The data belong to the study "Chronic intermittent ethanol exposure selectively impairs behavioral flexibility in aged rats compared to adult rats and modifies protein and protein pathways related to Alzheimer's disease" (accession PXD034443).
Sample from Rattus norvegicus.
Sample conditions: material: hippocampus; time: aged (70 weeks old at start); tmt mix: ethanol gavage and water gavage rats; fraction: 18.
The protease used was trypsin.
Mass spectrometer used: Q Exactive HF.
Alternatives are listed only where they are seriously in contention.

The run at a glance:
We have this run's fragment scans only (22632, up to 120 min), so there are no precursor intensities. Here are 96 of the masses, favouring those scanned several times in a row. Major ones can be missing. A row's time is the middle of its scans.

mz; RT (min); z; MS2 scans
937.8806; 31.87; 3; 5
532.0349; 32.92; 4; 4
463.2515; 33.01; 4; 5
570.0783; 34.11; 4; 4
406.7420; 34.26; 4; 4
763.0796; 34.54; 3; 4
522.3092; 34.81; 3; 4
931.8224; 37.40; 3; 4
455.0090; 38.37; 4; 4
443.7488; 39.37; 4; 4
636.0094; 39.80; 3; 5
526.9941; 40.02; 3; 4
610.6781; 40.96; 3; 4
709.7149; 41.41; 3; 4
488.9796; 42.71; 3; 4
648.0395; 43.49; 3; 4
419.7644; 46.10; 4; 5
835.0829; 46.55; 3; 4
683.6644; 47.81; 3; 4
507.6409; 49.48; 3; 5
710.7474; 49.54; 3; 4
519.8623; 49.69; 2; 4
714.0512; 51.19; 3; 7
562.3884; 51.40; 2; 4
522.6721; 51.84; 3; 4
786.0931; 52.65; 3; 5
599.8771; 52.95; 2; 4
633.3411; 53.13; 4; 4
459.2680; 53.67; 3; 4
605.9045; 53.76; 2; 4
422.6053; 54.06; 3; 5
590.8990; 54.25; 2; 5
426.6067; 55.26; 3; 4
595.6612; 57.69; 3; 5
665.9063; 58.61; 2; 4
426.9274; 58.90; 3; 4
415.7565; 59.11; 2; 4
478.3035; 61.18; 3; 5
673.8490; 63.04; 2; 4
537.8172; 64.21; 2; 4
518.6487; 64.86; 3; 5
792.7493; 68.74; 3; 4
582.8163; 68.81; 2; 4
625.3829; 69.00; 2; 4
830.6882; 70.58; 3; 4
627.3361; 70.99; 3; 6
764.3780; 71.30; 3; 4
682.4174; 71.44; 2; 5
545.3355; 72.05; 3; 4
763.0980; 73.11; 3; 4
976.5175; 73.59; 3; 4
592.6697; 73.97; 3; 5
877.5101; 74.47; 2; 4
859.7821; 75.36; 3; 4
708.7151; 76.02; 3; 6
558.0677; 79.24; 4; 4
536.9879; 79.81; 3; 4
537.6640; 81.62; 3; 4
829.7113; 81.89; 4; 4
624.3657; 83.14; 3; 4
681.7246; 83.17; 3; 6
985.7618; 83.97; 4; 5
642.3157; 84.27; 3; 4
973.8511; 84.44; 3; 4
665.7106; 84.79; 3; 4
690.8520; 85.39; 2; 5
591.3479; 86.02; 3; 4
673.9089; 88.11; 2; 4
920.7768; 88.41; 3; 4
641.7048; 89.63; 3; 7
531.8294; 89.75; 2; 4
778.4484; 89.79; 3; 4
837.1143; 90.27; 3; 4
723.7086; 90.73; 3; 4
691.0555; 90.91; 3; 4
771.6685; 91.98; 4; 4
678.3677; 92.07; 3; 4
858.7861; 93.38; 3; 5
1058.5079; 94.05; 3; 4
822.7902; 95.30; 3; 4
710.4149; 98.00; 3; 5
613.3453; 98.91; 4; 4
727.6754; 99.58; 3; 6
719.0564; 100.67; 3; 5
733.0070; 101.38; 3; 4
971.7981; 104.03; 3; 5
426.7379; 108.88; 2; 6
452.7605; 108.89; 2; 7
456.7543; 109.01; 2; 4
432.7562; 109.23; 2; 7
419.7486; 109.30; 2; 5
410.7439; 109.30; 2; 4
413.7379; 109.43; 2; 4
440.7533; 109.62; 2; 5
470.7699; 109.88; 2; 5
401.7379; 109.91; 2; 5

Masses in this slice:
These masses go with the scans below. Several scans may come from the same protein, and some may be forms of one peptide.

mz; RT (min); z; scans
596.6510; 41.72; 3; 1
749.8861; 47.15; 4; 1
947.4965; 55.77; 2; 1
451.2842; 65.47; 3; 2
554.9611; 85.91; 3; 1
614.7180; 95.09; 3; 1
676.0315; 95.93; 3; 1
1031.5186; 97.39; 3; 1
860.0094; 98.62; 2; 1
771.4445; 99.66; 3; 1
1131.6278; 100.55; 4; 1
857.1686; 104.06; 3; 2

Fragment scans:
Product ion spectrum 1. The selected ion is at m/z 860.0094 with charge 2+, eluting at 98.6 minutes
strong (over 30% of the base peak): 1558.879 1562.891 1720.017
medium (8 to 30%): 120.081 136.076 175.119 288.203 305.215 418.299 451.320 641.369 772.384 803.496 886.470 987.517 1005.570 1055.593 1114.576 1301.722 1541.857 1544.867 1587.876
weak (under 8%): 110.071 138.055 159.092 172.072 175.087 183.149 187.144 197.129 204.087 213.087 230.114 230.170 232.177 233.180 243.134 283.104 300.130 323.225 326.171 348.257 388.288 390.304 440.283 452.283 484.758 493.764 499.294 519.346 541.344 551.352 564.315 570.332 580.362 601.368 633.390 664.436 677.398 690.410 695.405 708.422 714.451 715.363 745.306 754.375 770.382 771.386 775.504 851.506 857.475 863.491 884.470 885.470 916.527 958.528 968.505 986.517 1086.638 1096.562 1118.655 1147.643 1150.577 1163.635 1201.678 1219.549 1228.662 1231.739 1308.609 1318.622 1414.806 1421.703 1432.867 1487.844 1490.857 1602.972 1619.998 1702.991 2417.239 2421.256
Assigned peaks:
  175.119 y1
  288.203 y2
  601.368 y5
  714.451 y6
  916.527 y7
  1086.638 y9
  1301.722 y11
  418.299 b1
  519.346 b2
  633.390 b3
  690.410 b4
  803.496 b5
  1005.570 b6
  1118.655 b7
  1231.739 b8
  390.304 a1
  775.504 a5
  159.092 W immonium
  305.215 tag ion
Sequence: (+304.21)-LTNGIW(+15.99)ILAELR (prob. 0.90)
Source protein: AP-2 complex subunit beta (Ap2b1, P62944)

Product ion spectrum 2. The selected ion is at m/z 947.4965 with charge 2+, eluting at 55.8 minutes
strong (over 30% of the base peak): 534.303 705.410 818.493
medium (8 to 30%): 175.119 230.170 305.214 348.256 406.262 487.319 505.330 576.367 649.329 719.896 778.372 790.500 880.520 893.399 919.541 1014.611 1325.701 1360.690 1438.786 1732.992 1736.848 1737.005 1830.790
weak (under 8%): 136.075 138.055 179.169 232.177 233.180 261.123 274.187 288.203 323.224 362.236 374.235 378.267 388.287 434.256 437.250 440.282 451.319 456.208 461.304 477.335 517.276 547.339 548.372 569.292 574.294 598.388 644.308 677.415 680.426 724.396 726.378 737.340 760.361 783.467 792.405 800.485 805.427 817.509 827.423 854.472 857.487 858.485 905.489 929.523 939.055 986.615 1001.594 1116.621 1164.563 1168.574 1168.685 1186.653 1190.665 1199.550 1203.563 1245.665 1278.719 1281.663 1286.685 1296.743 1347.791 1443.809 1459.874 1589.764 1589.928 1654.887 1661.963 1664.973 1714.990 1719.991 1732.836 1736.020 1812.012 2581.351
Assigned peaks:
  175.119 y1
  274.187 y2
  437.250 y3
  534.303 y4
  649.329 y5
  778.372 y6
  893.399 y7
  1325.701 y8
  1438.786 y9
  719.896 y9++
  456.208 b1
  569.292 b2
  1001.594 b3
  1116.621 b4
  1245.665 b5
  1360.690 b6
  517.276 y4-NH3
  760.361 y6-H2O
  792.405 int K(+304.21)DED
  136.075 Y immonium
  305.214 tag ion
Sequence: (+304.21)-C(+47.98)LK(+304.21)DEDPYVR (prob. 0.90)
Source protein: AP-2 complex subunit beta (Ap2b1, P62944) (or a close relative)

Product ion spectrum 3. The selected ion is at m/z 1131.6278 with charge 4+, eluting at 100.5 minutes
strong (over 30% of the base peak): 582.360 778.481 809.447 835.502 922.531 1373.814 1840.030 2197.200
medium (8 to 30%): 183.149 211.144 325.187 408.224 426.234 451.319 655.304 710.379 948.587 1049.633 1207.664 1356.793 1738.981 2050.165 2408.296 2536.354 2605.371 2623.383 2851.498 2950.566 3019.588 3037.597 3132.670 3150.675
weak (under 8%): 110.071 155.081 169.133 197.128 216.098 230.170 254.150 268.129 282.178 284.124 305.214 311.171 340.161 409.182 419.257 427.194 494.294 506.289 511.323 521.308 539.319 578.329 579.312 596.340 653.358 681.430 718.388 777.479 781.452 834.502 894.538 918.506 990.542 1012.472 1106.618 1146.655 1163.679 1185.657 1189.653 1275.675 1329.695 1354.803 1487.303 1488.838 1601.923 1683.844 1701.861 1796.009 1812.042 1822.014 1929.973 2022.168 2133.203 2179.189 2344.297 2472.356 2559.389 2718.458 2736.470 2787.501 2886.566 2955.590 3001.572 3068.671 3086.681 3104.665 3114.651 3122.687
Assigned peaks:
  451.319 y1
  582.360 y2
  681.430 y3
  778.481 y4
  835.502 y5
  948.587 y6
  1049.633 y7
  1163.679 y8
  1373.814 y10
  419.257 b1
  506.289 b2
  653.358 b3
  710.379 b4
  809.447 b5
  922.531 b6
  1106.618 b8
  1207.664 b9
  1488.838 b12
  1601.923 b13
  1738.981 b14
  1840.030 b15
  2050.165 b17
  2197.200 b18
  2408.296 b20
  2536.354 b21
  2623.383 b22
  2736.470 b23
  2851.498 b24
  2950.566 b25
  3037.597 b26
  3150.675 b27
  1146.655 y8-NH3
  1356.793 y10-NH3
  1189.653 b9-H2O
  1822.014 b15-H2O
  2133.203 b18-CH4SO
  2179.189 b18-H2O
  2344.297 b20-CH4SO
  2472.356 b21-CH4SO
  2559.389 b22-CH4SO
  2605.371 b22-H2O
  2718.458 b23-H2O
  2787.501 b24-CH4SO
  2886.566 b25-CH4SO
  3019.588 b26-H2O
  3086.681 b27-CH4SO
  3132.670 b27-H2O
  781.452 a5
  894.538 a6
  1812.042 a15
  2022.168 a17
  3122.687 a27
  155.081 int GP
  169.133 int PV-CO
  183.149 int IP-CO
  197.128 int PV
  211.144 int IP
  216.098 int QS
  254.150 int GPV
  325.187 int PLN
  340.161 int PNQ
  426.234 int PLNT
  427.194 int PNQS
  539.319 int PLNTL
  596.340 int PLNTLG
  655.304 int PNQSID
  110.071 H immonium
  305.214 tag ion
Sequence: (+304.21)-NSFGVIPSTPLAIHTPLM(+15.99)PNQSIDVSLPLNTLGPVMK(+304.21) (prob. 0.99)
Source protein: AP-2 complex subunit beta (Ap2b1, P62944)

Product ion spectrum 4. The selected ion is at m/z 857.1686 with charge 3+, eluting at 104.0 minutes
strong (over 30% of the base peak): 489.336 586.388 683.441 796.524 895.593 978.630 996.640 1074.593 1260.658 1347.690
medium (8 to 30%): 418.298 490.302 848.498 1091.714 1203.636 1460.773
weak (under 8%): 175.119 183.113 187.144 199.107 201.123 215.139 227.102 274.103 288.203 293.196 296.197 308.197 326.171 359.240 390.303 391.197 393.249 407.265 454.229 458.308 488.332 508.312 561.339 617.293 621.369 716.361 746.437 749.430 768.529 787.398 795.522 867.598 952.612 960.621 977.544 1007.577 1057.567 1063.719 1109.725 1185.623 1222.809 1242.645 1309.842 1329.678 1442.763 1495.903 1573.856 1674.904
Assigned peaks:
  175.119 y1
  288.203 y2
  359.240 y3
  458.308 y4
  621.369 y5
  749.430 y6
  848.498 y7
  977.544 y8
  1074.593 y9
  1203.636 y10
  1260.658 y11
  1347.690 y12
  1460.773 y13
  1573.856 y14
  1674.904 y15
  418.298 b1
  489.336 b2
  586.388 b3
  683.441 b4
  796.524 b5
  895.593 b6
  996.640 b7
  1109.725 b8
  1222.809 b9
  1309.842 b10
  1495.903 b12
  1057.567 y9-NH3
  1185.623 y10-H2O
  1242.645 y11-H2O
  1329.678 y12-H2O
  1442.763 y13-H2O
  978.630 b7-H2O
  1091.714 b8-H2O
  390.303 a1
  768.529 a5
  867.598 a6
  183.113 int VT-H2O
  187.144 int TL-CO
  199.107 int EP-CO
  201.123 int VT
  215.139 int TL
  227.102 int EP
  274.103 int SGE
  308.197 int PPL
  326.171 int PEV
  391.197 int VQY
  407.265 int PPLV
  454.229 int PEVQ
  508.312 int PPLVT
  617.293 int PEVQY
  716.361 int PEVQYV
Sequence: (+304.21)-LAPPLVTLLSGEPEVQYVALR (prob. 0.99)
Source protein: AP-2 complex subunit beta (Ap2b1, P62944)

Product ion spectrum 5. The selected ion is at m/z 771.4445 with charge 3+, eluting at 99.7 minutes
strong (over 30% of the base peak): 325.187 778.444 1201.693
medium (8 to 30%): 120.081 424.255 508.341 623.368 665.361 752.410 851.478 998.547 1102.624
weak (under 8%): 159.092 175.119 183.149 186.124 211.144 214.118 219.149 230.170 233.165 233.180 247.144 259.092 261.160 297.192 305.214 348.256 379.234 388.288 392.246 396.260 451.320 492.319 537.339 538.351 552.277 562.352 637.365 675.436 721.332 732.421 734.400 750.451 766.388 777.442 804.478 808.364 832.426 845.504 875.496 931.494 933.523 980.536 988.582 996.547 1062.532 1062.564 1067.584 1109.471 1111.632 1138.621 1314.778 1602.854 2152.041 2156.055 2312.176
Assigned peaks:
  451.320 y1
  508.341 y2
  623.368 y3
  752.410 y4
  851.478 y5
  998.547 y6
  1111.632 y7
  392.246 b1
  552.277 b2
  665.361 b3
  778.444 b4
  875.496 b5
  988.582 b6
  1102.624 b7
  1201.693 b8
  1314.778 b9
  734.400 y4-H2O
  980.536 y6-H2O
  637.365 a3
  750.451 a4
  183.149 int IP-CO
  186.124 int NV-CO
  211.144 int IP
  214.118 int NV
  219.149 int FV-CO
  233.165 int LF-CO
  247.144 int FV
  261.160 int LF
  325.187 int PLN
  424.255 int PLNV
  537.339 int PLNVL
  120.081 F immonium
  305.214 tag ion
Sequence: (+304.21)-SC(+57.02)LIPLNVLFVEDGK(+304.21) (prob. 0.99)
Source protein: AP-2 complex subunit beta (Ap2b1, P62944)

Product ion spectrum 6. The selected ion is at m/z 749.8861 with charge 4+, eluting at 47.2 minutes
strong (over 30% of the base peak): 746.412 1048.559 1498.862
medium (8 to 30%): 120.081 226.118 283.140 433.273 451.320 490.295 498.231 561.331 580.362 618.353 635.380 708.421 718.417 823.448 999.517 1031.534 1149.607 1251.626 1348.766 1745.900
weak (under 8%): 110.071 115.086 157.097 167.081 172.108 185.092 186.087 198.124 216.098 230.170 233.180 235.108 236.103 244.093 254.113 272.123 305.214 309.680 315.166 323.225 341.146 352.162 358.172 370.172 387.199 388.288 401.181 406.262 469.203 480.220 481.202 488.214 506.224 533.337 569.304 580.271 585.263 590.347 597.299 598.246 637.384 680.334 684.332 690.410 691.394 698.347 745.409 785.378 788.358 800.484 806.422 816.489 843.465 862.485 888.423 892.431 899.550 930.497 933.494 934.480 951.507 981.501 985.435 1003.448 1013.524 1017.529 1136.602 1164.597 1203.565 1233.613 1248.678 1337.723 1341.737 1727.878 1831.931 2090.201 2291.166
Assigned peaks:
  451.320 y1
  580.362 y2
  708.421 y3
  823.448 y4
  951.507 y5
  1048.559 y6
  1149.607 y7
  1248.678 y8
  1745.900 y13
  433.273 b1
  490.295 b2
  561.331 b3
  618.353 b4
  746.412 b5
  843.465 b6
  930.497 b7
  1017.529 b8
  1164.597 b9
  1251.626 b10
  690.410 y3-H2O
  691.394 y3-NH3
  806.422 y4-NH3
  933.494 y5-H2O
  934.480 y5-NH3
  1031.534 y6-NH3
  1727.878 y13-H2O
  981.501 y15-H2O++
  999.517 b8-H2O
  1233.613 b10-H2O
  533.337 a3
  718.417 a5
  1136.602 a9
  157.097 int PS-CO
  167.081 int PS-H2O
  185.092 int PS
  186.087 int GQ
  198.124 int QP-CO
  216.098 int QS
  226.118 int QP
  235.108 int SF
  244.093 int QD
  254.113 int PSS-H2O
  272.123 int PSS
  283.140 int GQP
  315.166 int SQV
  341.146 int PQD
  370.172 int GQPS
  401.181 int GQSQ
  469.203 int PQDQ
  498.231 int PGQSQ
  506.224 int PSSFS
  597.299 int PGQSQV
  598.246 int PQDQE
  120.081 F immonium
  305.214 tag ion
Sequence: (+304.21)-QGAGQPSSFSPGQSQVTPQDQEK(+304.21) (prob. 0.99)
Source protein: Cleavage stimulation factor subunit 2, tau variant (Cstf2t, A0ABK0L6W5)

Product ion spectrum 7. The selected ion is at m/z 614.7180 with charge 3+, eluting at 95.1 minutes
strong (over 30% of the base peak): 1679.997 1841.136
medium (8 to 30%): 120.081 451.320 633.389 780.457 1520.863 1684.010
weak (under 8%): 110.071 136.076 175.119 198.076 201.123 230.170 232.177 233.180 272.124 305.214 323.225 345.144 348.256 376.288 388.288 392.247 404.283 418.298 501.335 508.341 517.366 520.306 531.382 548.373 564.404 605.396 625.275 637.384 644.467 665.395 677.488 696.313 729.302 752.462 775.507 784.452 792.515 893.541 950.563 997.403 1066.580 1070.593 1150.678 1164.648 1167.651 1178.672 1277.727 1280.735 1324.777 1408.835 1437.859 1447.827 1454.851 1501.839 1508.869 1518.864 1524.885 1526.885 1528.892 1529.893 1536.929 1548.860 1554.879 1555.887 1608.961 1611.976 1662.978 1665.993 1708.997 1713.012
Assigned peaks:
  451.320 y1
  564.404 y2
  677.488 y3
  792.515 y4
  520.306 b3
  633.389 b4
  780.457 b5
  893.541 b6
  950.563 b7
  1164.648 b9
  605.396 a4
  752.462 a5
  1841.136 precursor
  120.081 F immonium
  305.214 tag ion
Sequence: (+304.21)-GTGLFIGVDLIK(+304.21) picked at isotope +1 (prob. 0.99)
Source protein: 5-phosphohydroxy-L-lysine phospho-lyase (Phykpl, A0A8J8XD81)

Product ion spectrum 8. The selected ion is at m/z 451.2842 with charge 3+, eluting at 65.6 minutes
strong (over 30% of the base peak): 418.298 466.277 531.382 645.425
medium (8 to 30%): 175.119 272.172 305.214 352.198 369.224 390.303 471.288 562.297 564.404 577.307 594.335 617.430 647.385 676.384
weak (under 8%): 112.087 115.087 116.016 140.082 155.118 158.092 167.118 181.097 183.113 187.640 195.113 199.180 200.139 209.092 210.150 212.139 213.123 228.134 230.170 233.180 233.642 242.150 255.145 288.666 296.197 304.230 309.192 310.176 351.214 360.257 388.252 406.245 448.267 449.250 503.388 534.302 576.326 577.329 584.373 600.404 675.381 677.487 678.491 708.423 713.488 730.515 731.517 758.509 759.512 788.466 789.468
Assigned peaks:
  175.119 y1
  272.172 y2
  369.224 y3
  466.277 y4
  233.642 y4++
  594.335 y5
  418.298 b1
  531.382 b2
  645.425 b3
  758.509 b4
  158.092 y1-NH3
  255.145 y2-NH3
  351.214 y3-H2O
  352.198 y3-NH3
  448.267 y4-H2O
  449.250 y4-NH3
  577.307 y5-NH3
  390.303 a1
  503.388 a2
  617.430 a3
  730.515 a4
  167.118 int PP-CO
  195.113 int PP
  200.139 int LN-CO
  228.134 int LN
  242.150 int IQ
  112.087 R-NH3 immonium
  305.214 tag ion
Sequence: (+304.21)-LLNIQPPPR (prob. 0.99)
Source protein: NADH dehydrogenase [ubiquinone] iron-sulfur protein 2, mitochondrial (Ndufs2, Q641Y2)

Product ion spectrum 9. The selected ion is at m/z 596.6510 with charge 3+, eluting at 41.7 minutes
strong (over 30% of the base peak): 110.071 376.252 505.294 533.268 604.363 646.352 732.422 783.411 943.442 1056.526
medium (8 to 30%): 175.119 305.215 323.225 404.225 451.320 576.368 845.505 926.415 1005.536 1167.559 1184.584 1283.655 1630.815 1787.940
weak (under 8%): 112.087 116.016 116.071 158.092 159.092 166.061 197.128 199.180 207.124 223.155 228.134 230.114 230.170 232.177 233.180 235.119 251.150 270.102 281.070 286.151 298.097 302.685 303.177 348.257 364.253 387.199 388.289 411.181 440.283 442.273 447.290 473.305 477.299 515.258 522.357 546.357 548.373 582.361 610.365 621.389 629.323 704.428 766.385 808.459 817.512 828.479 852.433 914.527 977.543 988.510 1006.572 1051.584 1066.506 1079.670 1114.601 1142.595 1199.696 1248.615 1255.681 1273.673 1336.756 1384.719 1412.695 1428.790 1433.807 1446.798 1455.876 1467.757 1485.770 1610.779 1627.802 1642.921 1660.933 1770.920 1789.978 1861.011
Assigned peaks:
  175.119 y1
  303.177 y2
  404.225 y3
  533.268 y4
  646.352 y5
  783.411 y6
  943.442 y7
  1056.526 y8
  1184.584 y9
  1283.655 y10
  1412.695 y11
  376.252 b1
  505.294 b2
  604.363 b3
  732.422 b4
  845.505 b5
  1005.536 b6
  1142.595 b7
  1255.681 b8
  1384.719 b9
  1485.770 b10
  158.092 y1-NH3
  286.151 y2-NH3
  387.199 y3-NH3
  515.258 y4-H2O
  629.323 y5-NH3
  766.385 y6-NH3
  926.415 y7-NH3
  1167.559 y9-NH3
  828.479 b5-NH3
  988.510 b6-NH3
  1467.757 b10-H2O
  348.257 a1
  477.299 a2
  576.368 a3
  704.428 a4
  817.512 a5
  977.543 a6
  1114.601 a7
  1787.940 precursor
  223.155 int HL-CO
  228.134 int VQ
  230.114 int TQ
  251.150 int HL
  270.102 int C(+57.02)H-CO
  298.097 int C(+57.02)H
  411.181 int LC(+57.02)H
  110.071 H immonium
  112.087 R-NH3 immonium
  305.215 tag ion
Sequence: (+304.21)-AEVQLC(+57.02)HLETQR (prob. 0.99)
Source protein: A-kinase anchor protein 6 (Akap6, Q9WVC7)

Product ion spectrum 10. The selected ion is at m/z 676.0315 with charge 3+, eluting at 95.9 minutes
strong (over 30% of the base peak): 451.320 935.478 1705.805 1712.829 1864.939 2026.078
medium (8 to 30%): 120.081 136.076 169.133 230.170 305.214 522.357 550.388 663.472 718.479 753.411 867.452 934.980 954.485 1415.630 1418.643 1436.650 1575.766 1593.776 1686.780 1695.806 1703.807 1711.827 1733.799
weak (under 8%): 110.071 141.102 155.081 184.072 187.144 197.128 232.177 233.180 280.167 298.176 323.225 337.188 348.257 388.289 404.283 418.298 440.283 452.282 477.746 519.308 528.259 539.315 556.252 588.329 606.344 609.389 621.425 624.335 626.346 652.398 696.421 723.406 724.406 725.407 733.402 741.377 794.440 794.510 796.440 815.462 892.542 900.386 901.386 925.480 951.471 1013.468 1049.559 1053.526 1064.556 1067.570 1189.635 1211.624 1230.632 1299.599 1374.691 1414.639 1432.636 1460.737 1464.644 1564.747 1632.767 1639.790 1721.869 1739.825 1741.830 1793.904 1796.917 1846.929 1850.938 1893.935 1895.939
Assigned peaks:
  451.320 y1
  951.471 y5
  1064.556 y6
  1211.624 y7
  1374.691 y8
  452.282 b1
  539.315 b2
  652.398 b3
  815.462 b4
  1460.737 b9
  1575.766 b10
  2026.078 precursor
  120.081 F immonium
  136.076 Y immonium
  305.214 tag ion
Sequence: (+304.21)-FSLYFLAYEDK(+304.21) plus a sodium ion in place of a proton (+21.982 Da), site not determined (prob. 0.40)
Source protein: Lactoylglutathione lyase (Glo1, Q6P7Q4), if the peptide is right

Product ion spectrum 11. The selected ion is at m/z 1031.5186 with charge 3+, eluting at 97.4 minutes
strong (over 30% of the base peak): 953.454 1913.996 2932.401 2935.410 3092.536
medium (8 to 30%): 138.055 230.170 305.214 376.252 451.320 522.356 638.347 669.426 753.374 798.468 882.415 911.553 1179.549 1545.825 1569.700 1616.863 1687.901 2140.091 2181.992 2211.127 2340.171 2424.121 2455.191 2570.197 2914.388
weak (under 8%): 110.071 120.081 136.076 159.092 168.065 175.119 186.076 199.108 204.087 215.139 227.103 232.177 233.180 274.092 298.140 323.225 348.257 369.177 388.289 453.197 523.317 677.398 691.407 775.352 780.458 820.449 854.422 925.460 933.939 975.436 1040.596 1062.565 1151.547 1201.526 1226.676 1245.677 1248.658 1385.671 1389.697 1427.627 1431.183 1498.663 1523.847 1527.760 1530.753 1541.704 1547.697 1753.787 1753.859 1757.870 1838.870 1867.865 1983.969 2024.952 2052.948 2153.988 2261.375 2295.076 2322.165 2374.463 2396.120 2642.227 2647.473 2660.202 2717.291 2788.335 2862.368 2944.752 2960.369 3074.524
Assigned peaks:
  451.320 y1
  522.356 y2
  669.426 y3
  798.468 y4
  911.553 y5
  1040.596 y6
  1226.676 y7
  1523.847 y10
  1913.996 y14
  2140.091 y16
  2211.127 y17
  2340.171 y18
  2455.191 y19
  2717.291 y21
  376.252 b1
  523.317 b2
  638.347 b3
  753.374 b4
  882.415 b5
  953.454 b6
  1179.549 b8
  1427.627 b10
  1498.663 b11
  1569.700 b12
  1753.787 b14
  2052.948 b16
  2181.992 b17
  2295.076 b18
  2424.121 b19
  2642.227 b21
  780.458 y4-H2O
  2322.165 y18-H2O
  348.257 a1
  854.422 a5
  925.460 a6
  1151.547 a8
  1541.704 a12
  2024.952 a16
  2153.988 a17
  2396.120 a19
  3092.536 precursor
  199.108 int PE-CO
  227.103 int PE
  298.140 int EAP
  120.081 F immonium
  159.092 W immonium
  305.214 tag ion
Sequence: (+304.21)-AFDDEAPEPEAAPSLWEIEFAK(+304.21) and a sodium ion in place of a proton (+21.982 Da), position not fixed by the fragments (prob. 0.90)
Source protein: Small ribosomal subunit protein mS31 (Mrps31, B0BN56)

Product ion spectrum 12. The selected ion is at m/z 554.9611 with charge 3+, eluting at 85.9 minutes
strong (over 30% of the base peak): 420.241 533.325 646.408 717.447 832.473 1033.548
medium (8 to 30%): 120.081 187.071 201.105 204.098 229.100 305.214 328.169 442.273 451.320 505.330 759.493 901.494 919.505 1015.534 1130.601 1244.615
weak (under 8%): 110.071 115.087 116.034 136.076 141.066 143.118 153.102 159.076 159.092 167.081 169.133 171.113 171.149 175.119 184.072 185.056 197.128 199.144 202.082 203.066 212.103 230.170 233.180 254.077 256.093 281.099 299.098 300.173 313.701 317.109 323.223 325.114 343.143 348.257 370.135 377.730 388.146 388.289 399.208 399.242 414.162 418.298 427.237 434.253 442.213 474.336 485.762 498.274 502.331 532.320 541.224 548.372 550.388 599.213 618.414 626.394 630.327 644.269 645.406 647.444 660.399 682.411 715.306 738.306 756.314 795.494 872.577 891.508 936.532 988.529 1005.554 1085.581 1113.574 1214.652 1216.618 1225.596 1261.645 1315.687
Assigned peaks:
  204.098 y2
  630.327 y6
  420.241 b1
  533.325 b2
  646.408 b3
  717.447 b4
  832.473 b5
  919.505 b6
  1033.548 b7
  1130.601 b8
  1261.645 b9
  116.034 y1-NH3
  187.071 y2-NH3
  901.494 b6-H2O
  1015.534 b7-H2O
  1113.574 b8-NH3
  1244.615 b9-NH3
  505.330 a2
  618.414 a3
  891.508 a6
  1005.554 a7
  143.118 int VA-CO
  171.113 int VA
  171.149 int VV-CO
  184.072 int SN-H2O
  185.056 int DS-H2O
  199.144 int VV
  201.105 int PM-CO
  202.082 int SN
  203.066 int DS
  212.103 int NP
  229.100 int PM
  299.098 int DSN-H2O
  317.109 int DSN
  328.169 int PMV
  343.143 int NPM
  388.146 int ADSN
  414.162 int DSNP
  427.237 int PMVV
  442.213 int NPMV
  498.274 int PMVVA
  305.214 tag ion
Sequence: (+304.21)-DLIADSNPMVVAN (prob. 0.99)
Source protein: AP-2 complex subunit beta (Ap2b1, P62944)

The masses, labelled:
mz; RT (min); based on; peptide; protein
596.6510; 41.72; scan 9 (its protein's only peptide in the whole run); (+304.21)-AEVQLC(+57.02)HLETQR; Akap6 (rests on one peptide)
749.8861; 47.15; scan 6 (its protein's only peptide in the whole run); (+304.21)-QGAGQPSSFSPGQSQVTPQDQEK(+304.21); Cstf2t (rests on one peptide)
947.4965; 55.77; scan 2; (+304.21)-C(+47.98)LK(+304.21)DEDPYVR; Ap2b1 (or a close relative)
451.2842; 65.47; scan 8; (+304.21)-LLNIQPPPR; Ndufs2
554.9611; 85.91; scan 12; (+304.21)-DLIADSNPMVVAN; Ap2b1
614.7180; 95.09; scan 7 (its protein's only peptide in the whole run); (+304.21)-GTGLFIGVDLIK(+304.21) picked at isotope +1; Phykpl (rests on one peptide)
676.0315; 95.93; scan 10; (+304.21)-FSLYFLAYEDK(+304.21) with a sodium ion in place of a proton (+21.982 Da); the site is not settled (only a guess); Glo1, if the peptide is right
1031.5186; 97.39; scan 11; (+304.21)-AFDDEAPEPEAAPSLWEIEFAK(+304.21) plus a sodium ion in place of a proton (+21.982 Da), site not determined; Mrps31
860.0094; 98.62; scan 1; (+304.21)-LTNGIW(+15.99)ILAELR; Ap2b1
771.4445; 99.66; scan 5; (+304.21)-SC(+57.02)LIPLNVLFVEDGK(+304.21); Ap2b1
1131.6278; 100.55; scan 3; (+304.21)-NSFGVIPSTPLAIHTPLM(+15.99)PNQSIDVSLPLNTLGPVMK(+304.21); Ap2b1
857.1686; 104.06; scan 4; (+304.21)-LAPPLVTLLSGEPEVQYVALR; Ap2b1

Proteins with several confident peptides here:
- Scans 1, 2, 3, 4, 5 and 12: 6 peptides of AP-2 complex subunit beta (Ap2b1, P62944). These scans cover residues 129-138, 167-179, 284-304, 760-796, 817-831 and 893-904 of its 937 residues. 1 of the peptides could also come from a close relative.